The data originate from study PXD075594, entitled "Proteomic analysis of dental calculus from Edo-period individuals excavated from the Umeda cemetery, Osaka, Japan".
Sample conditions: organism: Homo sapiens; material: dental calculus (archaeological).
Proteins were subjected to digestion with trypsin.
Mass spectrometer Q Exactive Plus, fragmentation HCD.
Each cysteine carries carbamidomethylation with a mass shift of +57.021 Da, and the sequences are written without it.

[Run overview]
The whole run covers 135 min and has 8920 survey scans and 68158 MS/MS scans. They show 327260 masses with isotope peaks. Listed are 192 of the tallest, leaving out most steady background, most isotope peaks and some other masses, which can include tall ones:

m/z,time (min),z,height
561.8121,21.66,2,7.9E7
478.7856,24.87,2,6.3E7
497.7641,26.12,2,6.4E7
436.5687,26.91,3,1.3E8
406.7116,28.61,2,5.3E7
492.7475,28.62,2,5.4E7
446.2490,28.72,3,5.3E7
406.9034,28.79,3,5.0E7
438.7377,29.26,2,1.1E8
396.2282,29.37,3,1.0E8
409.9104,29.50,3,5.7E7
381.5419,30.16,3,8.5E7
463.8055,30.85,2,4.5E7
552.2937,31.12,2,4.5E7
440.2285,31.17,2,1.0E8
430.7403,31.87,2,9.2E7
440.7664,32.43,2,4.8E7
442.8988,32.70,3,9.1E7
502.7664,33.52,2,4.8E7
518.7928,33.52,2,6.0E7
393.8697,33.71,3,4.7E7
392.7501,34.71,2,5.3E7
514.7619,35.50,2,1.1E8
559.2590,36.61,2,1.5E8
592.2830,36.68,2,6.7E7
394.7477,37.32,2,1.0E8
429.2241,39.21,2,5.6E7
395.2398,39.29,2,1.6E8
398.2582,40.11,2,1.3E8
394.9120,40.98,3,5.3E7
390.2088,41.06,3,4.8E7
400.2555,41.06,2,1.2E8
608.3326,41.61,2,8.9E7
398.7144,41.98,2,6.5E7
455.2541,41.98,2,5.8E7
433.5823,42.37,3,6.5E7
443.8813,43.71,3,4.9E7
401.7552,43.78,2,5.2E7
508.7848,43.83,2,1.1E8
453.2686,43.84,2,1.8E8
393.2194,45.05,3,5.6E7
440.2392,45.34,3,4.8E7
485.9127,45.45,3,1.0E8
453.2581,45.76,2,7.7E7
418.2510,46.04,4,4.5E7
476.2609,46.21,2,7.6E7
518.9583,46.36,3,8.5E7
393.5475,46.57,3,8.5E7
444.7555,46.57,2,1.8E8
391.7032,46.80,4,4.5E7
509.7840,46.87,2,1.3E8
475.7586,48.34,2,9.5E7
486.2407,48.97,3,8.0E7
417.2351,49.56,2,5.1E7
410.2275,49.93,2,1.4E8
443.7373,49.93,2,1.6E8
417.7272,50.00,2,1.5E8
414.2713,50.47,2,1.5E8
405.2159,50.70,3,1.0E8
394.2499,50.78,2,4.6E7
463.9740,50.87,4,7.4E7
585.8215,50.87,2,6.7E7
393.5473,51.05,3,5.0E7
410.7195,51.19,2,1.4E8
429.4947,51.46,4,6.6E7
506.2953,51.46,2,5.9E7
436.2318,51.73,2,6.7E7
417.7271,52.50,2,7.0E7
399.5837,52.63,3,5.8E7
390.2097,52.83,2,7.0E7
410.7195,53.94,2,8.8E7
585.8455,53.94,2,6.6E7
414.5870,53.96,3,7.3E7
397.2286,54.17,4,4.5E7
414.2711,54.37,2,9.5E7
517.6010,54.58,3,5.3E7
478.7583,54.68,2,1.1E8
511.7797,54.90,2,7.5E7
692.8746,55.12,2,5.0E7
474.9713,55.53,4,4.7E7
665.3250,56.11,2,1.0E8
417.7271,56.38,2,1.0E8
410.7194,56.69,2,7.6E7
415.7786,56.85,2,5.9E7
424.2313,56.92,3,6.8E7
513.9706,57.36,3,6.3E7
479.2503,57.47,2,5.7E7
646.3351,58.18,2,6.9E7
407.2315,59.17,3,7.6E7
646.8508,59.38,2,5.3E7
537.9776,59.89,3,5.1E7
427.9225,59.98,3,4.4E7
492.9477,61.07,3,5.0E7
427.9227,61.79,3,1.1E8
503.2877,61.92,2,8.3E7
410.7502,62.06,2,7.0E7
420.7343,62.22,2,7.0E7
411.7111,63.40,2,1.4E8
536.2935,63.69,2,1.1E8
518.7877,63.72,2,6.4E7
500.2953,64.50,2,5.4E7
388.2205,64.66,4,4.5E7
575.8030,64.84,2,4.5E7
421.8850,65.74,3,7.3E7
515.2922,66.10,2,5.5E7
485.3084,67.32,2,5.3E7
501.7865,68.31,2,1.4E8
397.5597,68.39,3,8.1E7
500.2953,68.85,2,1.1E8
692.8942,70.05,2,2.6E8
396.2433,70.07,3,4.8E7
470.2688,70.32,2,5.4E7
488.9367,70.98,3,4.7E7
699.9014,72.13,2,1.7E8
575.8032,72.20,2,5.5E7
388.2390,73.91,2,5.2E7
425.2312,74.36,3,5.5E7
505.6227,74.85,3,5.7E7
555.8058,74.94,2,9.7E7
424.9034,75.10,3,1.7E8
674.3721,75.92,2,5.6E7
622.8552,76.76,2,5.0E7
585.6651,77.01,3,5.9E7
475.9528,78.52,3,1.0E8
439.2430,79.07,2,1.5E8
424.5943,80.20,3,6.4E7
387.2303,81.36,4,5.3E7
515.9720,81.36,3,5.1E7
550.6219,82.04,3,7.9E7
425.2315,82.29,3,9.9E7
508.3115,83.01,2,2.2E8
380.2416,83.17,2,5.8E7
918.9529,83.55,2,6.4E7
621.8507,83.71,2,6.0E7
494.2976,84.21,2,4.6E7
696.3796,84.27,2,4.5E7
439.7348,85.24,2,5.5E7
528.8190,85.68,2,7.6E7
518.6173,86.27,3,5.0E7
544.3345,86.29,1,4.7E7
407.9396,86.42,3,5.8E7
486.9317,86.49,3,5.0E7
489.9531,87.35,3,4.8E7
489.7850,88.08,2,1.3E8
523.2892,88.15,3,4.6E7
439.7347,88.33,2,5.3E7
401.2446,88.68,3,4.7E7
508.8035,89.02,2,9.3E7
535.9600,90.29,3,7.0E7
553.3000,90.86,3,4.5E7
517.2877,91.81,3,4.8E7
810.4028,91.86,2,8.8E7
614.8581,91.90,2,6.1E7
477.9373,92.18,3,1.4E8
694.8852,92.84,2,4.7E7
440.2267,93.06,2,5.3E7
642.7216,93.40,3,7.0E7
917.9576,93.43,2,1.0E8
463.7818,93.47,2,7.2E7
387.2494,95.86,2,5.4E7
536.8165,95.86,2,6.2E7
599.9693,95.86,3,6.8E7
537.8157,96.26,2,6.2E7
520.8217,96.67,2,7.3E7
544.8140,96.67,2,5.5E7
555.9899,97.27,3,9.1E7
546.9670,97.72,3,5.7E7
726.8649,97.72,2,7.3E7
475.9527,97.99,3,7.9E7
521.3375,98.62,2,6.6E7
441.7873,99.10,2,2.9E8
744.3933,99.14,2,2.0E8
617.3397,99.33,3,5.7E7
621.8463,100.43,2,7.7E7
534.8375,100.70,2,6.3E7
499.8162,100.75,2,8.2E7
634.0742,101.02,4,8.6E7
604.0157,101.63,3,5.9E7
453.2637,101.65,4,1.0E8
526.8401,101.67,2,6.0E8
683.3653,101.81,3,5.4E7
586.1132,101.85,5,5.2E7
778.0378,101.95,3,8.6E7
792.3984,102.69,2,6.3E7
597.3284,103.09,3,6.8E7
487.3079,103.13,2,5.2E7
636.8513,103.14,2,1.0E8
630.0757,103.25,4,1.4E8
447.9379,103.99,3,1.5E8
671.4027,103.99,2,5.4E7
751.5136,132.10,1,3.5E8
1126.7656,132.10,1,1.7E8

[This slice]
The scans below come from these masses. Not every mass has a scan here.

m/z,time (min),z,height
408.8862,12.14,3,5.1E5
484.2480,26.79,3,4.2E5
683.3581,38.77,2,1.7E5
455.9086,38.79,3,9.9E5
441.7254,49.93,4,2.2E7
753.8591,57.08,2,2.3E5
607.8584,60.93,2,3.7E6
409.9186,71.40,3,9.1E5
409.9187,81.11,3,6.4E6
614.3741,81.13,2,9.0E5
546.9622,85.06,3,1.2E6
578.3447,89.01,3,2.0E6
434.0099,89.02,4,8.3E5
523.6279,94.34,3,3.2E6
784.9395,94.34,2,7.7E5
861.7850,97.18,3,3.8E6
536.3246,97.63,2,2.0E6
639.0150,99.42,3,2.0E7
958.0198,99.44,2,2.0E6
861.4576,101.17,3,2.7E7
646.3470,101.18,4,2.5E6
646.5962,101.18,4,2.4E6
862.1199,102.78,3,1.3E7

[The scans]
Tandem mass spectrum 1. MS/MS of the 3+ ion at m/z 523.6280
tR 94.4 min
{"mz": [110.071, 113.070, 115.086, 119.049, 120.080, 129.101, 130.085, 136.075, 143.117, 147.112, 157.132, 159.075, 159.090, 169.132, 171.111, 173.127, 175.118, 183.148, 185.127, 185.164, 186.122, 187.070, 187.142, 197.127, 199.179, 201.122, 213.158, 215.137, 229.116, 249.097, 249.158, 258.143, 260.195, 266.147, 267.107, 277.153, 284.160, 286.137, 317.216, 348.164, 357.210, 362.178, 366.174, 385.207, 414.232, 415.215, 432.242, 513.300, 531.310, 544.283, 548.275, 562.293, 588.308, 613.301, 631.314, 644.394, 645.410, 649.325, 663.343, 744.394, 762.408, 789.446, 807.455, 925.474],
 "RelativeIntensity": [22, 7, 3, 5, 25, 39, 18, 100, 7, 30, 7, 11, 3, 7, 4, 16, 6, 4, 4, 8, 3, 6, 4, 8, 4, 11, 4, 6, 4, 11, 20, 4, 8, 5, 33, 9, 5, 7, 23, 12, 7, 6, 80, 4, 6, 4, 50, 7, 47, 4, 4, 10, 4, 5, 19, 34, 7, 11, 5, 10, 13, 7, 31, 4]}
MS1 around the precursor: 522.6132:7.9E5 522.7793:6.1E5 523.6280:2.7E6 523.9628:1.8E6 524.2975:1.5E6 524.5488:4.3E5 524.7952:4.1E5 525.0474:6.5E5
Matched peaks: {"y1": 147.112, "y2": 260.195, "y3": 317.216, "y4": 432.242, "y5": 531.310, "y6": 644.394, "y7": 807.455, "b2": 267.107, "b3": 366.174, "b5": 562.293, "b6": 649.325, "b7": 762.408, "b8": 925.474, "y1-H2O": 129.101, "y1-NH3": 130.085, "y4-H2O": 414.232, "y4-NH3": 415.215, "b2-H2O": 249.097, "b3-H2O": 348.164, "b5-H2O": 544.283, "b6-H2O": 631.314, "b7-H2O": 744.394, "int(GI-CO)": 143.117, "int(VP-CO)": 169.132, "int(GI)": 171.111, "int(SI-CO)": 173.127, "int(LV-CO)": 185.164, "int(VP)": 197.127, "int(SI)": 201.122, "int(LV)": 213.158, "int(IY-CO)": 249.158, "int(PVS-H2O)": 266.147, "int(IY)": 277.153, "int(PVS)": 284.160, "int(N(deam)GI)": 286.137, "int(LVN(deam)G)": 385.207, "imm. H": 110.071, "imm. Y": 136.075}
Assignment: EHVPVSIYLVN(deam)GIK (confident)

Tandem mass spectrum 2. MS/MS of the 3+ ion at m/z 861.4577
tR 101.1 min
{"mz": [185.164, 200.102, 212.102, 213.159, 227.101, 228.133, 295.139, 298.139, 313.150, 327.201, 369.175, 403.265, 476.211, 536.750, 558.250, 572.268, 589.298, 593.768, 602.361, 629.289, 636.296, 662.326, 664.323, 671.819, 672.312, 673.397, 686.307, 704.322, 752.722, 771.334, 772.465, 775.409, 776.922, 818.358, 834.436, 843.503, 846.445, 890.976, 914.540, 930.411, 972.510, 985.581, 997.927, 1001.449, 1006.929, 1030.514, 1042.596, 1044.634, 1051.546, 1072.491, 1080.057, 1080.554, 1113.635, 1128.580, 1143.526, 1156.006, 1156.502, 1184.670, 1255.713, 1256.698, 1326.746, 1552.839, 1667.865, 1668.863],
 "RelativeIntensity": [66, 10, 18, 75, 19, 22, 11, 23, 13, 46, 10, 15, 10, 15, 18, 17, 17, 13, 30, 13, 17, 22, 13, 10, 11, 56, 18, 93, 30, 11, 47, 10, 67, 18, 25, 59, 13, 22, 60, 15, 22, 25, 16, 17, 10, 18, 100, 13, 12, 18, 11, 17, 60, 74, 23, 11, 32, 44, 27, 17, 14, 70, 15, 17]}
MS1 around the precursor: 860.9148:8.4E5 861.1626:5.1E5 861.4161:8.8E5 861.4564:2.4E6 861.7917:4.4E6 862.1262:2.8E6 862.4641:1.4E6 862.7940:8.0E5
Matched peaks: {"y4": 403.265, "y6": 602.361, "y7": 673.397, "y8": 772.465, "y9": 843.503, "y10": 914.540, "y11": 985.581, "y12": 1042.596, "y13": 1113.635, "y14": 1184.670, "y15": 1255.713, "y16": 1326.746, "y18": 1552.839, "y18++": 776.922, "y19": 1667.865, "y19++": 834.436, "y20++": 890.976, "y21++": 972.510, "y23++": 1051.546, "y24++": 1080.057, "y25++": 1128.580, "y25+++": 752.722, "b2": 213.159, "b3": 327.201, "b10": 1030.514, "a2": 185.164, "int(AQ)": 200.102, "int(NP)": 212.102, "int(PE)": 227.101, "int(LN)": 228.133, "int(PEA)": 298.139, "int(PGGT)": 313.150, "int(PEAA)": 369.175, "int(PGGTY)": 476.211, "int(PGGTYL)": 589.298, "y24++ iso1": 1080.554, "y19 iso1": 1668.863}
Assignment: VLNPGGTYLDPEAAAAGAAAVAAQGAKK (confident)

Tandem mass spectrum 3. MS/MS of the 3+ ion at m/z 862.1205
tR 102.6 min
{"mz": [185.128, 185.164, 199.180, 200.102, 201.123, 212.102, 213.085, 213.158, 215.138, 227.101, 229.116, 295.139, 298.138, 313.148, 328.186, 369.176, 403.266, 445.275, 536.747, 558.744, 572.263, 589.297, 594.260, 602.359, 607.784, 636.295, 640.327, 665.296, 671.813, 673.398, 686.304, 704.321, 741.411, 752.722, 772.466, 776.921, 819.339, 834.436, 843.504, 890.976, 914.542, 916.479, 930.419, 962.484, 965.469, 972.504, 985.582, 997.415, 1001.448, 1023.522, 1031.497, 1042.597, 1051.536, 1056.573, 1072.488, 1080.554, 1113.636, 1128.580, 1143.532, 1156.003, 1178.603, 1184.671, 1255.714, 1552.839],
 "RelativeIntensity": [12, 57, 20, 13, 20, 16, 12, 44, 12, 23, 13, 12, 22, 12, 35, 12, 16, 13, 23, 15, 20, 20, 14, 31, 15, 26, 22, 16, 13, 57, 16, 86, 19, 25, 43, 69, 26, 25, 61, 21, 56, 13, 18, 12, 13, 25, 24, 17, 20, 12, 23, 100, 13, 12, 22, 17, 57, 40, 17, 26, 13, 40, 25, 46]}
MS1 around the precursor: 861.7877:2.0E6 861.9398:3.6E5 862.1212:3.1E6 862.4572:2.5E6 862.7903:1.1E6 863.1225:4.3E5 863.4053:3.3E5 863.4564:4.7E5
Matched peaks: {"y4": 403.266, "y6": 602.359, "y7": 673.398, "y8": 772.466, "y9": 843.504, "y10": 914.542, "y11": 985.582, "y12": 1042.597, "y13": 1113.636, "y14": 1184.671, "y15": 1255.714, "y18": 1552.839, "y18++": 776.921, "y19++": 834.436, "y20++": 890.976, "y21++": 972.504, "y23++": 1051.536, "y25+++": 752.722, "b2": 213.158, "b3": 328.186, "b7": 640.327, "b9": 916.479, "b10": 1031.497, "a2": 185.164, "int(AQ)": 200.102, "int(LN(deam)-CO)": 201.123, "int(PGG)": 212.102, "int(N(deam)P)": 213.085, "int(PE)": 227.101, "int(LN(deam))": 229.116, "int(PEA)": 298.138, "int(PGGT)": 313.148, "int(PEAA)": 369.176, "int(PGGTYL)": 589.297}
Assignment: VLN(deam)PGGTYLDPEAAAAGAAAVAAQGAKK via the M+1 peak (fairly confident)

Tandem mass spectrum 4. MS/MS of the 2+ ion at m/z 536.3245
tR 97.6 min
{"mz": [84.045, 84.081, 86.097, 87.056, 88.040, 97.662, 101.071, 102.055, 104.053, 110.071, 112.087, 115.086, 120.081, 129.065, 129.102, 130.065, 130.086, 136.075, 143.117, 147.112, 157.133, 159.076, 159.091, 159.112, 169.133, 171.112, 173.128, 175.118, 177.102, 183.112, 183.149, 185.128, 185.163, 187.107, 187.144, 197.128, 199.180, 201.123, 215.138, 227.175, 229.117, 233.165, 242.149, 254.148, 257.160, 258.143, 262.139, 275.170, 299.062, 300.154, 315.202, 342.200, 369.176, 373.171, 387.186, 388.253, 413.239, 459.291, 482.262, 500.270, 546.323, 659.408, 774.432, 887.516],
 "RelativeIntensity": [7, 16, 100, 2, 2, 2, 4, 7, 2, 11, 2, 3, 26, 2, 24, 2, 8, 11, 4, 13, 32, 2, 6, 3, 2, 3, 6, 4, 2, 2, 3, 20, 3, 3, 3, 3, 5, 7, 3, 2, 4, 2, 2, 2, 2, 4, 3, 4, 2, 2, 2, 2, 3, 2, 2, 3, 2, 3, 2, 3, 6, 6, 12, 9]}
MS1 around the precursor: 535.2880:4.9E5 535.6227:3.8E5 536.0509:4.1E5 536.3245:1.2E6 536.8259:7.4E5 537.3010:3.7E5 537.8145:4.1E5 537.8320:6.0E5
Matched peaks: {"y1": 147.112, "y2": 275.170, "y3": 388.253, "y4": 459.291, "y5": 546.323, "y6": 659.408, "y7": 774.432, "y8": 887.516, "b2": 185.128, "b4": 413.239, "y1-H2O": 129.102, "y1-NH3": 130.086, "y2-H2O": 257.160, "y2-NH3": 258.143, "a2": 157.133, "int(SA)": 159.076, "int(LS-CO)": 173.128, "int(LS-H2O)": 183.112, "int(LL-CO)": 199.180, "int(LS)": 201.123, "int(LL)": 227.175, "int(LD)": 229.117, "int(LQ)": 242.149, "int(LLD)": 342.200, "int(DLSA)": 387.186, "imm. Q-NH3": 84.045, "imm. K-NH3": 84.081, "imm. L/I": 86.097, "imm. D": 88.040, "imm. Q": 101.071}
Assignment: ALLDLSALQK (confident)

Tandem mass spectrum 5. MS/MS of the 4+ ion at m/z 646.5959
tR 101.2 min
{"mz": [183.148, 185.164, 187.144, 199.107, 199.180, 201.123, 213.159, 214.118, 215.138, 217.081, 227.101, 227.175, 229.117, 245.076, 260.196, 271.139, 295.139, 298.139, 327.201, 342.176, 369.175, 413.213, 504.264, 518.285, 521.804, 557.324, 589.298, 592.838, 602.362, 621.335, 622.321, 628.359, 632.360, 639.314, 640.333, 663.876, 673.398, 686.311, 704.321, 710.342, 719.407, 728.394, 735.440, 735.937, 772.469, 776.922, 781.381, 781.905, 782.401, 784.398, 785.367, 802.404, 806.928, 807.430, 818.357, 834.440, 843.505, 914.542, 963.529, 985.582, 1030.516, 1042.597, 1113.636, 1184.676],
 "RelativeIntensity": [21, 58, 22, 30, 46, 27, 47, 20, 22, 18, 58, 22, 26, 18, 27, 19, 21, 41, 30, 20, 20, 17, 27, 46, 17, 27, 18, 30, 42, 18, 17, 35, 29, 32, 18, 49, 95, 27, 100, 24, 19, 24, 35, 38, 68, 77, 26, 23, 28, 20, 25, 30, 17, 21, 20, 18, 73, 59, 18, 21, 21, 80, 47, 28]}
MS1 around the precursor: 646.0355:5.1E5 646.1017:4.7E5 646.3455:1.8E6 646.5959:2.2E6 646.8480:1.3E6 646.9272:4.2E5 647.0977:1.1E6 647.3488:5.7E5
Matched peaks: {"y6": 602.362, "y7": 673.398, "y8": 772.469, "y9": 843.505, "y10": 914.542, "y11": 985.582, "y12": 1042.597, "y12++": 521.804, "y13": 1113.636, "y13++": 557.324, "y14": 1184.676, "y14++": 592.838, "y15++": 628.359, "y16++": 663.876, "y17++": 728.394, "y18++": 776.922, "y18+++": 518.285, "y19++": 834.440, "b2": 213.159, "b3": 327.201, "b8": 802.404, "b10": 1030.516, "b7-H2O": 621.335, "b7-NH3": 622.321, "b8-H2O": 784.398, "a2": 185.164, "int(PE-CO)": 199.107, "int(LD-CO)": 201.123, "int(AAA)": 214.118, "int(PE)": 227.101, "int(LD)": 229.117, "int(AAQ)": 271.139, "int(PEA)": 298.139, "int(PEAA)": 369.175, "int(PGGTYL)": 589.298}
Assignment: VLNPGGTYLDPEAAAAGAAAVAAQGAKK via the M+1 peak (confident)

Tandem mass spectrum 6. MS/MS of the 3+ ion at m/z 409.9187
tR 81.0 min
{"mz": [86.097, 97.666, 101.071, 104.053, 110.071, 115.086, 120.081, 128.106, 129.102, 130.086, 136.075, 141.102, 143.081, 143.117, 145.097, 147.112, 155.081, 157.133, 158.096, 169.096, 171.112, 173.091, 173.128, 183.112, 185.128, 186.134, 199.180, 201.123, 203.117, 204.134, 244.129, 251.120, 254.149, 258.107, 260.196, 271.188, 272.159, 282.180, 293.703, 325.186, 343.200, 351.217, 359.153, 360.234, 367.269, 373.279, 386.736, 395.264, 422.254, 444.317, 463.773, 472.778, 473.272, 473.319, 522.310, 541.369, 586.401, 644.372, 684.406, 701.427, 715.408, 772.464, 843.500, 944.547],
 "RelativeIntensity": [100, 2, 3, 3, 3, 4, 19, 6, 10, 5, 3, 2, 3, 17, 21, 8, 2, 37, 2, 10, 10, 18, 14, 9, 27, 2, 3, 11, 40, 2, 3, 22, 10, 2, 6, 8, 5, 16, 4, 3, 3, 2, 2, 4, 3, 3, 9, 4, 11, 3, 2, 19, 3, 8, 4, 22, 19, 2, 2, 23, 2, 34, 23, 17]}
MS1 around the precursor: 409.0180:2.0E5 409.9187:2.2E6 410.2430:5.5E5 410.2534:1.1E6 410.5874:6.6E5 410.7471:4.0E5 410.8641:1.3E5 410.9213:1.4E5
Matched peaks: {"y1": 147.112, "y2": 204.134, "y3": 360.234, "y4": 473.319, "y5": 586.401, "y5++": 293.703, "y6": 701.427, "y6++": 351.217, "y7": 772.464, "y7++": 386.736, "y8": 843.500, "y8++": 422.254, "y9": 944.547, "y9++": 472.778, "y10++": 522.310, "b2": 185.128, "y1-H2O": 129.102, "y1-NH3": 130.086, "y6-NH3": 684.406, "y9-H2O++": 463.773, "a2": 157.133, "int(AA-CO)": 115.086, "int(AA)": 143.081, "int(AV-CO)": 143.117, "int(TA-CO)": 145.097, "int(TA-H2O)": 155.081, "int(AV)": 171.112, "int(TA)": 173.091, "int(VT-CO)": 173.128, "int(VT-H2O)": 183.112, "int(VT)": 201.123, "int(TAA)": 244.129, "int(AVT-H2O)": 254.149, "int(AAD)": 258.107, "int(AVT)": 272.159, "int(TAAD)": 359.153, "imm. L/I": 86.097}
Assignment: LAVTAADLLRGK (confident)

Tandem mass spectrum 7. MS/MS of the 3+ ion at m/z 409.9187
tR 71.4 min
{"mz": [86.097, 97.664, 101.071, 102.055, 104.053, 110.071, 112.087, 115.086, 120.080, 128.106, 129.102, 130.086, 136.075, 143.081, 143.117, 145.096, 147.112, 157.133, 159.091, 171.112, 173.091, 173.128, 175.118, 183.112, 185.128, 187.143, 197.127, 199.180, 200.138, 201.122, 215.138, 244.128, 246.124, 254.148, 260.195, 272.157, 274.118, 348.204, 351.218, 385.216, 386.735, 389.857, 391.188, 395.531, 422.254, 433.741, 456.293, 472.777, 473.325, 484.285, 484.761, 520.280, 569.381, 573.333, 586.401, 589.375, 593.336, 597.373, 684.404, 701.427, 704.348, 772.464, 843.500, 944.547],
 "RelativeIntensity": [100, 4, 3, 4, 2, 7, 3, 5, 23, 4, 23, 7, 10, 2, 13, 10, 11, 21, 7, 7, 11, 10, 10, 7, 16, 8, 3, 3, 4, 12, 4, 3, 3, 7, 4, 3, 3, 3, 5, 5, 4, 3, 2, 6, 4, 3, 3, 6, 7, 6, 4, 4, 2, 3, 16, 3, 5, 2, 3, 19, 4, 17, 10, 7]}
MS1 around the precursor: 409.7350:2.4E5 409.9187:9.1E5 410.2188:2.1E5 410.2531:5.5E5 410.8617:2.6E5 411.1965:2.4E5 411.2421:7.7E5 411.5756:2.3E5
The same precursor as scan 6, but 10 min earlier. Recurring here: scan 6's y6, y6++, y7, y7++, y8, y8++, y9 and y9++.
Matched peaks: {"y1": 147.112, "y5": 586.401, "y6": 701.427, "y6++": 351.218, "y7": 772.464, "y7++": 386.735, "y8": 843.500, "y8++": 422.254, "y9": 944.547, "y9++": 472.777, "b2": 185.128, "y1-H2O": 129.102, "y1-NH3": 130.086, "y4-NH3": 456.293, "y6-NH3": 684.404, "a2": 157.133, "int(AA-CO)": 115.086, "int(AA)": 143.081, "int(AV-CO)": 143.117, "int(TA-CO)": 145.096, "int(AV)": 171.112, "int(TA)": 173.091, "int(VT-CO)": 173.128, "int(VT-H2O)": 183.112, "int(VT)": 201.122, "int(TAA)": 244.128, "imm. L/I": 86.097, "imm. R-NH3": 112.087}
Assignment: LAVTAADLLRGK (confident)

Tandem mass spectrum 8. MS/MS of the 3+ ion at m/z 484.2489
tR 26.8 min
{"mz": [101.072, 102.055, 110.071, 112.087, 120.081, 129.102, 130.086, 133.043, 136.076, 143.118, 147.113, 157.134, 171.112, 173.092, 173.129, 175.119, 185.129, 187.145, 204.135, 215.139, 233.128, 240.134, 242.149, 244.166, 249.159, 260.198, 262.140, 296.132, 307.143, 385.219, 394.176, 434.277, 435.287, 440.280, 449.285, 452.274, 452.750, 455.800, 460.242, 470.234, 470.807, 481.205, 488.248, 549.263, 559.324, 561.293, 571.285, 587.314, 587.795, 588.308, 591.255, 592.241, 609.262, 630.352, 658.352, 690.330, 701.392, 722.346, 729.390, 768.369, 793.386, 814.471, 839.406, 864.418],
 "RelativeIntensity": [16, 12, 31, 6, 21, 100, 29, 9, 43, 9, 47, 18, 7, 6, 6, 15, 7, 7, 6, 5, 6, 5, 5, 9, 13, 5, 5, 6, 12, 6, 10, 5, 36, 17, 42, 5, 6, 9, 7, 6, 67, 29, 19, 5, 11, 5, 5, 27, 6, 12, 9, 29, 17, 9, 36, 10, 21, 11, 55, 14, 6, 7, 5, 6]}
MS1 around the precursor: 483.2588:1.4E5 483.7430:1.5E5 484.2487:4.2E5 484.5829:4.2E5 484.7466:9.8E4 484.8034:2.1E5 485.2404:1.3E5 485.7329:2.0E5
Matched peaks: {"y1": 147.113, "y2": 307.143, "y3": 394.176, "y4": 481.205, "y5": 609.262, "y6": 722.346, "y7": 793.386, "y8": 864.418, "b4": 488.248, "b5": 587.314, "b6": 658.352, "b7": 729.390, "y1-H2O": 129.102, "y1-NH3": 130.086, "y5-H2O": 591.255, "y5-NH3": 592.241, "y5-H2O++": 296.132, "b4-H2O": 470.234, "a5": 559.324, "a6": 630.352, "a7": 701.392, "int(VAA)": 242.149, "imm. Q": 101.072, "imm. E": 102.055, "imm. R-NH3": 112.087, "imm. C(cam)": 133.043}
Assignment: RTETVAAIQSSCK (confident)

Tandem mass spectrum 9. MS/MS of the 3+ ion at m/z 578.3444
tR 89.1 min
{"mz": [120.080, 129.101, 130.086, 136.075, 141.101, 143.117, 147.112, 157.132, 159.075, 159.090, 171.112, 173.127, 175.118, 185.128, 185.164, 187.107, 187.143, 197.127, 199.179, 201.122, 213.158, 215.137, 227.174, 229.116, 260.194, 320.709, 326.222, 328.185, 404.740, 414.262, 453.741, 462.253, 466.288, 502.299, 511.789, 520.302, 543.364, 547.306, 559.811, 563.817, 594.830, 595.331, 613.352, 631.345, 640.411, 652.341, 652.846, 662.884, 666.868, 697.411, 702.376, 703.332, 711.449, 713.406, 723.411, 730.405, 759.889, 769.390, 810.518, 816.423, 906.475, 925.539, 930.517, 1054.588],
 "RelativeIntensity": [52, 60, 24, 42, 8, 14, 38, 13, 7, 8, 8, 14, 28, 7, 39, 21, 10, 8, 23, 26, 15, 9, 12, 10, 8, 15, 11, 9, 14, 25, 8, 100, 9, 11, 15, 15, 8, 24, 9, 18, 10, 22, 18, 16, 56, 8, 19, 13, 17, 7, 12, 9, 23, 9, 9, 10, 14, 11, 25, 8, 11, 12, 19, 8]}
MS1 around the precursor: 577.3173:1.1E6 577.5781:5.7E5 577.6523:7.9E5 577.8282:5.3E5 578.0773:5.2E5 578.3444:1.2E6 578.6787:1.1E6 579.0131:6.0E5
Matched peaks: {"y1": 175.118, "y6": 640.411, "y6++": 320.709, "y7": 711.449, "y8": 810.518, "y9": 925.539, "y10": 1054.588, "b7++": 404.740, "b8++": 462.253, "b9++": 511.789, "b10++": 547.306, "b12++": 631.345, "b13++": 666.868, "b14++": 723.411, "b4-NH3": 466.288, "b8-NH3": 906.475, "b8-NH3++": 453.741}
Assignment: RRGLPVEDVAPAALLR (confident)

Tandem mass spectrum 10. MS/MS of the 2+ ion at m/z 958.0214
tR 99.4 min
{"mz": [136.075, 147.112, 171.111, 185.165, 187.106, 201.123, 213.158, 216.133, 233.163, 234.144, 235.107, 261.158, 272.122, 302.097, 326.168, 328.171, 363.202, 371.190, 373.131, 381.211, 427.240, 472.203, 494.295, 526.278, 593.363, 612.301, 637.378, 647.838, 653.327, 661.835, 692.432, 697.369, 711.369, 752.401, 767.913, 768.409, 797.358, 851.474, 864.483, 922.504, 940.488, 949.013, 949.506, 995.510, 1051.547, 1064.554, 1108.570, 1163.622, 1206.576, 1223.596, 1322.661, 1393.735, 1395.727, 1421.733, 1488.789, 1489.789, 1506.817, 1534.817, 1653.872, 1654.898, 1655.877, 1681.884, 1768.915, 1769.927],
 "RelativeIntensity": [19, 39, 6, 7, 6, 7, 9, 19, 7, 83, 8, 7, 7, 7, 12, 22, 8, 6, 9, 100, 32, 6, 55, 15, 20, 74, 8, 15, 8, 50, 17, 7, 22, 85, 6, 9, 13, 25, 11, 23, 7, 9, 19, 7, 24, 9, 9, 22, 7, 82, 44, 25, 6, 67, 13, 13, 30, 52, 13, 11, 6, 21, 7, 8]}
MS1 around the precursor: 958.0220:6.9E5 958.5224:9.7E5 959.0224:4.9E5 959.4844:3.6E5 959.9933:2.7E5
Matched peaks: {"y1": 147.112, "y2": 234.144, "y3": 381.211, "y4": 494.295, "y5": 593.363, "y6": 692.432, "y8": 864.483, "y10": 1064.554, "y11": 1163.622, "y14": 1488.789, "b3": 328.171, "b4": 427.240, "b6": 637.378, "b7": 752.401, "b8": 851.474, "b9": 922.504, "b10": 1051.547, "b10++": 526.278, "b11": 1108.570, "b12": 1223.596, "b12++": 612.301, "b13": 1322.661, "b13++": 661.835, "b14": 1421.733, "b14++": 711.369, "b15": 1534.817, "b15++": 767.913, "b16": 1681.884, "b17": 1768.915, "y2-H2O": 216.133, "y3-H2O": 363.202, "b12-NH3": 1206.576, "b13-NH3++": 653.327, "a14": 1393.735, "a15": 1506.817, "p-H2O++": 949.013, "p-NH3++": 949.506, "int(VA)": 171.111, "int(VI-CO)": 185.165, "int(VI)": 213.158, "int(IF-CO)": 233.163, "int(FS)": 235.107, "int(IF)": 261.158, "int(GDV)": 272.122, "int(EGD)": 302.097, "int(PLD)": 326.168, "int(GDVV)": 371.190, "int(AEGD)": 373.131, "b15++ iso1": 768.409, "y14 iso1": 1489.789, "b17 iso1": 1769.927}
Assignment: GNRVPLDVAEGDVVIFSK (confident)

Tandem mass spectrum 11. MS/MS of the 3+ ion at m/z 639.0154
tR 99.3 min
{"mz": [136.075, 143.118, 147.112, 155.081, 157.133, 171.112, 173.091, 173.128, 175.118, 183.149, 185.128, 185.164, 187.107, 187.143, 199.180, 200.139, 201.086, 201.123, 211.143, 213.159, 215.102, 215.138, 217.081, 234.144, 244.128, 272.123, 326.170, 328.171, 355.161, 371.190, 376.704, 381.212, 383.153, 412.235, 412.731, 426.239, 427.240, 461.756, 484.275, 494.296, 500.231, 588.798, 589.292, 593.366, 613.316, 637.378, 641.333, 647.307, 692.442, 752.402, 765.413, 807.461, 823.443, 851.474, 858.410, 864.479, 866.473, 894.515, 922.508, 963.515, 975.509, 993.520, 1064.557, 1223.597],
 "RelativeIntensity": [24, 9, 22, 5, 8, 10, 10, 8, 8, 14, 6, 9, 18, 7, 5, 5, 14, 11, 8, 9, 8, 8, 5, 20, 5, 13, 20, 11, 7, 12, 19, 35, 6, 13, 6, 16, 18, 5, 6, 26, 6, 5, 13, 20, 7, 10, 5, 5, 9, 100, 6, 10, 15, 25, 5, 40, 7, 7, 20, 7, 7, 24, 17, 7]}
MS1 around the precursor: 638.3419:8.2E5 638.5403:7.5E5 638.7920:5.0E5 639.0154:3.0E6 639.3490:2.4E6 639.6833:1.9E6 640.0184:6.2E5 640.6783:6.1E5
The same neutral mass as scan 10, at another charge and at about the same time. The peaks in common include that scan's b12, y1, y2, y3, y4, y5, y8 and y10.
Matched peaks: {"y1": 147.112, "y2": 234.144, "y3": 381.212, "y4": 494.296, "y5": 593.366, "y7": 807.461, "y8": 864.479, "y9": 993.520, "y10": 1064.557, "b3": 328.171, "b4": 427.240, "b6": 637.378, "b7": 752.402, "b7++": 376.704, "b8": 851.474, "b8++": 426.239, "b9": 922.508, "b9++": 461.756, "b12": 1223.597, "y9-H2O": 975.509, "a9": 894.515, "int(VA-CO)": 143.118, "int(VA)": 171.112, "int(AE-CO)": 173.091, "int(PL-CO)": 183.149, "int(VI-CO)": 185.164, "int(DV-CO)": 187.107, "int(AE)": 201.086, "int(PL)": 211.143, "int(VI)": 213.159, "int(DV)": 215.102, "int(GDV)": 272.123, "int(PLD)": 326.170, "int(GDVV)": 371.190}
Assignment: GNRVPLDVAEGDVVIFSK (confident)

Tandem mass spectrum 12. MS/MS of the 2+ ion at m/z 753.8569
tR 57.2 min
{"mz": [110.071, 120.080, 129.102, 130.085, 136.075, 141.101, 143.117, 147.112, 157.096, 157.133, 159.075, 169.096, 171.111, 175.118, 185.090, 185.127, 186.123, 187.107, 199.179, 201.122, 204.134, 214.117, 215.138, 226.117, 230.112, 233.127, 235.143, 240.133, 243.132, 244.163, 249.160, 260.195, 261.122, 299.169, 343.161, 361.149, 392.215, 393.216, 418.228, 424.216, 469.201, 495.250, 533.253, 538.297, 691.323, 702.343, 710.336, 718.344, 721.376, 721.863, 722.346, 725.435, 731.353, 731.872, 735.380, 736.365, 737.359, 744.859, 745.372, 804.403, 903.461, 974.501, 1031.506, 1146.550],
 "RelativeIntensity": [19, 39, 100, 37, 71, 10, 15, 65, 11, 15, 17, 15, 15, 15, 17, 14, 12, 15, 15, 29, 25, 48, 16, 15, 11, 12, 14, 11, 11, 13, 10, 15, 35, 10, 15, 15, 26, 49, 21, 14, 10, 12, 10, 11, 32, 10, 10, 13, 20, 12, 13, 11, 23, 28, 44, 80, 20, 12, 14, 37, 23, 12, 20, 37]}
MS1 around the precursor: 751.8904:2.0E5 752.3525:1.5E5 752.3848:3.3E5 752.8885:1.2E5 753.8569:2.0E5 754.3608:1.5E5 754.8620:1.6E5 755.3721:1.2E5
Matched peaks: {"y1": 147.112, "y4": 418.228, "y5": 533.253, "y7": 691.323, "y8": 804.403, "y9": 903.461, "y10": 974.501, "y12": 1146.550, "b3": 214.117, "b4": 361.149, "y1-H2O": 129.102, "y1-NH3": 130.085, "b6-CH4SO": 469.201, "a3": 186.123, "p-H2O++": 744.859, "int(DGAV)": 343.161}
Assignment: GGVM(ox)DGAVLSADGVDK (confident)

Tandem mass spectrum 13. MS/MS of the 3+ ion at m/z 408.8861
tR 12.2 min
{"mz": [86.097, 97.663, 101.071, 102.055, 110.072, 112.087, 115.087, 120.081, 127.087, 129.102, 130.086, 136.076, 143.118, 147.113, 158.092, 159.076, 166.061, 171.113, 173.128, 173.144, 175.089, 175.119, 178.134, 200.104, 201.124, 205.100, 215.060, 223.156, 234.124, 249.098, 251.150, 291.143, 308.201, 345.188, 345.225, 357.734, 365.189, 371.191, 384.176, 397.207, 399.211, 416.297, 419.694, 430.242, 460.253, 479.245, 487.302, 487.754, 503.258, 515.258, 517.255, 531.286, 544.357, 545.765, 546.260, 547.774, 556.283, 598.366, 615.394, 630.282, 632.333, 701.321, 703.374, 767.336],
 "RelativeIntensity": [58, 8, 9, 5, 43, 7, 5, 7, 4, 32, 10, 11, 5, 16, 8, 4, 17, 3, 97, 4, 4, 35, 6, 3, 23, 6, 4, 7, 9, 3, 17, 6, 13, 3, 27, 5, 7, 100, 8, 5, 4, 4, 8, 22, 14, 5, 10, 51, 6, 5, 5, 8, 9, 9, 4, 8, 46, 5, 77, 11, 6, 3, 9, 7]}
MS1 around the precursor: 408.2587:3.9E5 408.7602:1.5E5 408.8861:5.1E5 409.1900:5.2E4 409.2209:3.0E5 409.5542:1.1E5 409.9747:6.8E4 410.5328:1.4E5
Matched peaks: {"y1": 175.119, "y3": 345.225, "y4": 460.253, "y5": 531.286, "y6": 632.333, "y7": 703.374, "y8++": 430.242, "y9++": 487.754, "y10++": 556.283, "y10+++": 371.191, "b2": 251.150, "y1-NH3": 158.092, "y9-NH3++": 479.245, "y10-NH3++": 547.774, "b10-NH3++": 517.255, "a2": 223.156, "imm. L/I": 86.097, "imm. H": 110.072, "imm. R-NH3": 112.087}
Assignment: LHDRATADAVR (confident)

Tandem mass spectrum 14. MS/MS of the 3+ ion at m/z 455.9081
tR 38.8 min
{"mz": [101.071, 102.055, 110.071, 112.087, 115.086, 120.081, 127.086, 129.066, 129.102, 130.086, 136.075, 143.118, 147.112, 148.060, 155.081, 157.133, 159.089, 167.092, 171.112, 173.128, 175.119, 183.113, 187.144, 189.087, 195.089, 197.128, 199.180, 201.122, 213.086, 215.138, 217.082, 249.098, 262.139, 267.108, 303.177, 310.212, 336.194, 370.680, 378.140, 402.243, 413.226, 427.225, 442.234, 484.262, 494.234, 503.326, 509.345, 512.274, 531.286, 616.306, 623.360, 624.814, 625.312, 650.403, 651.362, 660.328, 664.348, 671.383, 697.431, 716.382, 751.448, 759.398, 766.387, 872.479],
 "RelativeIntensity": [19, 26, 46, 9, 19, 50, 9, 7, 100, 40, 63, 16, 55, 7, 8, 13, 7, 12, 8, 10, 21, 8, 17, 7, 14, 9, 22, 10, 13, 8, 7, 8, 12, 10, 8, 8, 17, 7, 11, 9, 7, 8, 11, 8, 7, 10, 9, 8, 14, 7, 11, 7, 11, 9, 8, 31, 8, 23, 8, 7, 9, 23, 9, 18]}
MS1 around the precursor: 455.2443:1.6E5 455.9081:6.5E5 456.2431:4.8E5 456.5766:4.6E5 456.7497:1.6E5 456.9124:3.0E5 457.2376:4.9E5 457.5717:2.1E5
Matched peaks: {"y1": 175.119, "y2": 303.177, "y3": 402.243, "y4": 531.286, "y5": 660.328, "y6": 759.398, "y7": 872.479, "b4": 494.234, "y10-H2O++": 624.814, "y10-NH3++": 625.312, "imm. Q": 101.071, "imm. E": 102.055, "imm. H": 110.071, "imm. R-NH3": 112.087}
Assignment: VQEHLVEEVQR (confident)

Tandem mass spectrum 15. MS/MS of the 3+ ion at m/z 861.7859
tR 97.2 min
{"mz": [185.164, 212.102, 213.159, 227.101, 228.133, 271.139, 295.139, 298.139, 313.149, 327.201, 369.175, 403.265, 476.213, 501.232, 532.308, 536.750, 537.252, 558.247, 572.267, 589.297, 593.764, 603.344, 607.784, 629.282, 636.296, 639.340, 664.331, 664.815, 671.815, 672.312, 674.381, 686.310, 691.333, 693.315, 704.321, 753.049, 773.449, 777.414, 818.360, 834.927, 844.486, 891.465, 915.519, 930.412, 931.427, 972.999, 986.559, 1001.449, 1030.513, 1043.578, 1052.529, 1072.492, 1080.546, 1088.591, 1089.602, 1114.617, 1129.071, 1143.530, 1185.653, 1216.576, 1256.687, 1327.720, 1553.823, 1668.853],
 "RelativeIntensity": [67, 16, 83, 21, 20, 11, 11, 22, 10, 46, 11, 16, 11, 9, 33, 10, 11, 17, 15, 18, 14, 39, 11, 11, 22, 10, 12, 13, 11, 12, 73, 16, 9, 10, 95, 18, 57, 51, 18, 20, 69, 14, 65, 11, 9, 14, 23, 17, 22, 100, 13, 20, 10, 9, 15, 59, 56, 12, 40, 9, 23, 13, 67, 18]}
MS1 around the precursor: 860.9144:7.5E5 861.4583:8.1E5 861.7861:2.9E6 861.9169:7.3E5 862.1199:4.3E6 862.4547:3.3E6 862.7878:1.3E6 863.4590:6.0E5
Relative to scan 2, this peptide measures about 0.98 Da heavier. The peaks in common include that scan's b2, b3, b10 and y4. Moved by the same mass: that scan's y6 to 603.344, y7 to 674.381, y8 to 773.449, y9 to 844.486, y10 to 915.519.
Matched peaks: {"y4": 403.265, "y5": 532.308, "y6": 603.344, "y7": 674.381, "y8": 773.449, "y9": 844.486, "y10": 915.519, "y11": 986.559, "y12": 1043.578, "y13": 1114.617, "y14": 1185.653, "y15": 1256.687, "y16": 1327.720, "y18": 1553.823, "y18++": 777.414, "y19++": 834.927, "y20++": 891.465, "y21++": 972.999, "y24++": 1080.546, "y25++": 1129.071, "y25+++": 753.049, "b2": 213.159, "b3": 327.201, "b7": 639.340, "b10": 1030.513, "a2": 185.164, "int(NP)": 212.102, "int(PE)": 227.101, "int(LN)": 228.133, "int(AAAG)": 271.139, "int(PEA)": 298.139, "int(PGGT)": 313.149, "int(PEAA)": 369.175, "int(PGGTY)": 476.213, "int(PGGTYL)": 589.297}
Assignment: VLNPGGTYLDPEAAAAGAAAVAAQ(deam)GAKK (confident)

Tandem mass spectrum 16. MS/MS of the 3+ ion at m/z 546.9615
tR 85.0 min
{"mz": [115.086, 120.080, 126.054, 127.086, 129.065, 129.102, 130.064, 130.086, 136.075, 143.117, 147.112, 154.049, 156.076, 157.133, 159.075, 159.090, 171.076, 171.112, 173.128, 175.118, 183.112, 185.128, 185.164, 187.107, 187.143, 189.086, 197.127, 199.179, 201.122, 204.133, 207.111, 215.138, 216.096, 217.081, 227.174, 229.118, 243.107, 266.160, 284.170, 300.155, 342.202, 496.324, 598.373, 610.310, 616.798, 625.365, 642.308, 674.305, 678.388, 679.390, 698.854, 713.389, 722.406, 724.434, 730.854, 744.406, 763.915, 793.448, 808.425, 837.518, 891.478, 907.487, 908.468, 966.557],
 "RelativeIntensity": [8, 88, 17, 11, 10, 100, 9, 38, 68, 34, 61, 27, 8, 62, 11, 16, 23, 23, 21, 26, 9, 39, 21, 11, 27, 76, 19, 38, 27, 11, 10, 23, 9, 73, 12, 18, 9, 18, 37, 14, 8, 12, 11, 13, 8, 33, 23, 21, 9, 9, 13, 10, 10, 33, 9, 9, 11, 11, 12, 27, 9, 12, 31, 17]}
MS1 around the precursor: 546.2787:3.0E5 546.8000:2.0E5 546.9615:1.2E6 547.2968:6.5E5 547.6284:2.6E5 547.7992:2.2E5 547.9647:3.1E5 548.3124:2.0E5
Matched peaks: {"y1": 147.112, "y2": 284.170, "y4": 496.324, "y5": 625.365, "y6": 724.434, "y7": 837.518, "y8": 966.557, "b2": 217.081, "y1-H2O": 129.102, "y1-NH3": 130.086, "y2-H2O": 266.160, "a2": 189.086, "int(ELV)": 342.202}
Assignment: SELTNQELVELVHK (confident)

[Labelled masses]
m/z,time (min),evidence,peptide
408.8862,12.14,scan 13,LHDRATADAVR
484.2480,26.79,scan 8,RTETVAAIQSSCK
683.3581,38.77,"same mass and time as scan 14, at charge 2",VQEHLVEEVQR
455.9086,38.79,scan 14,VQEHLVEEVQR
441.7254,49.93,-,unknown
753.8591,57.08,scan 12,GGVM(ox)DGAVLSADGVDK
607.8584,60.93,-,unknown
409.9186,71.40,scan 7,LAVTAADLLRGK
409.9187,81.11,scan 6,LAVTAADLLRGK
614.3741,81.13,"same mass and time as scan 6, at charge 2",LAVTAADLLRGK
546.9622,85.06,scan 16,SELTNQELVELVHK
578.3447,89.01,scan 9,RRGLPVEDVAPAALLR
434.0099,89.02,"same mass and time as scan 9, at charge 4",RRGLPVEDVAPAALLR
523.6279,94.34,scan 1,EHVPVSIYLVN(deam)GIK
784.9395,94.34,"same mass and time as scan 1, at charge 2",EHVPVSIYLVN(deam)GIK
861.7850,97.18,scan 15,VLNPGGTYLDPEAAAAGAAAVAAQ(deam)GAKK
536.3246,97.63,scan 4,ALLDLSALQK
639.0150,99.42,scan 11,GNRVPLDVAEGDVVIFSK
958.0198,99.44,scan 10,GNRVPLDVAEGDVVIFSK
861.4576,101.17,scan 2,VLNPGGTYLDPEAAAAGAAAVAAQGAKK
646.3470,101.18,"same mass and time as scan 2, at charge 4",VLNPGGTYLDPEAAAAGAAAVAAQGAKK
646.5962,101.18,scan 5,VLNPGGTYLDPEAAAAGAAAVAAQGAKK via the M+1 peak
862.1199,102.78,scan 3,VLN(deam)PGGTYLDPEAAAAGAAAVAAQGAKK via the M+1 peak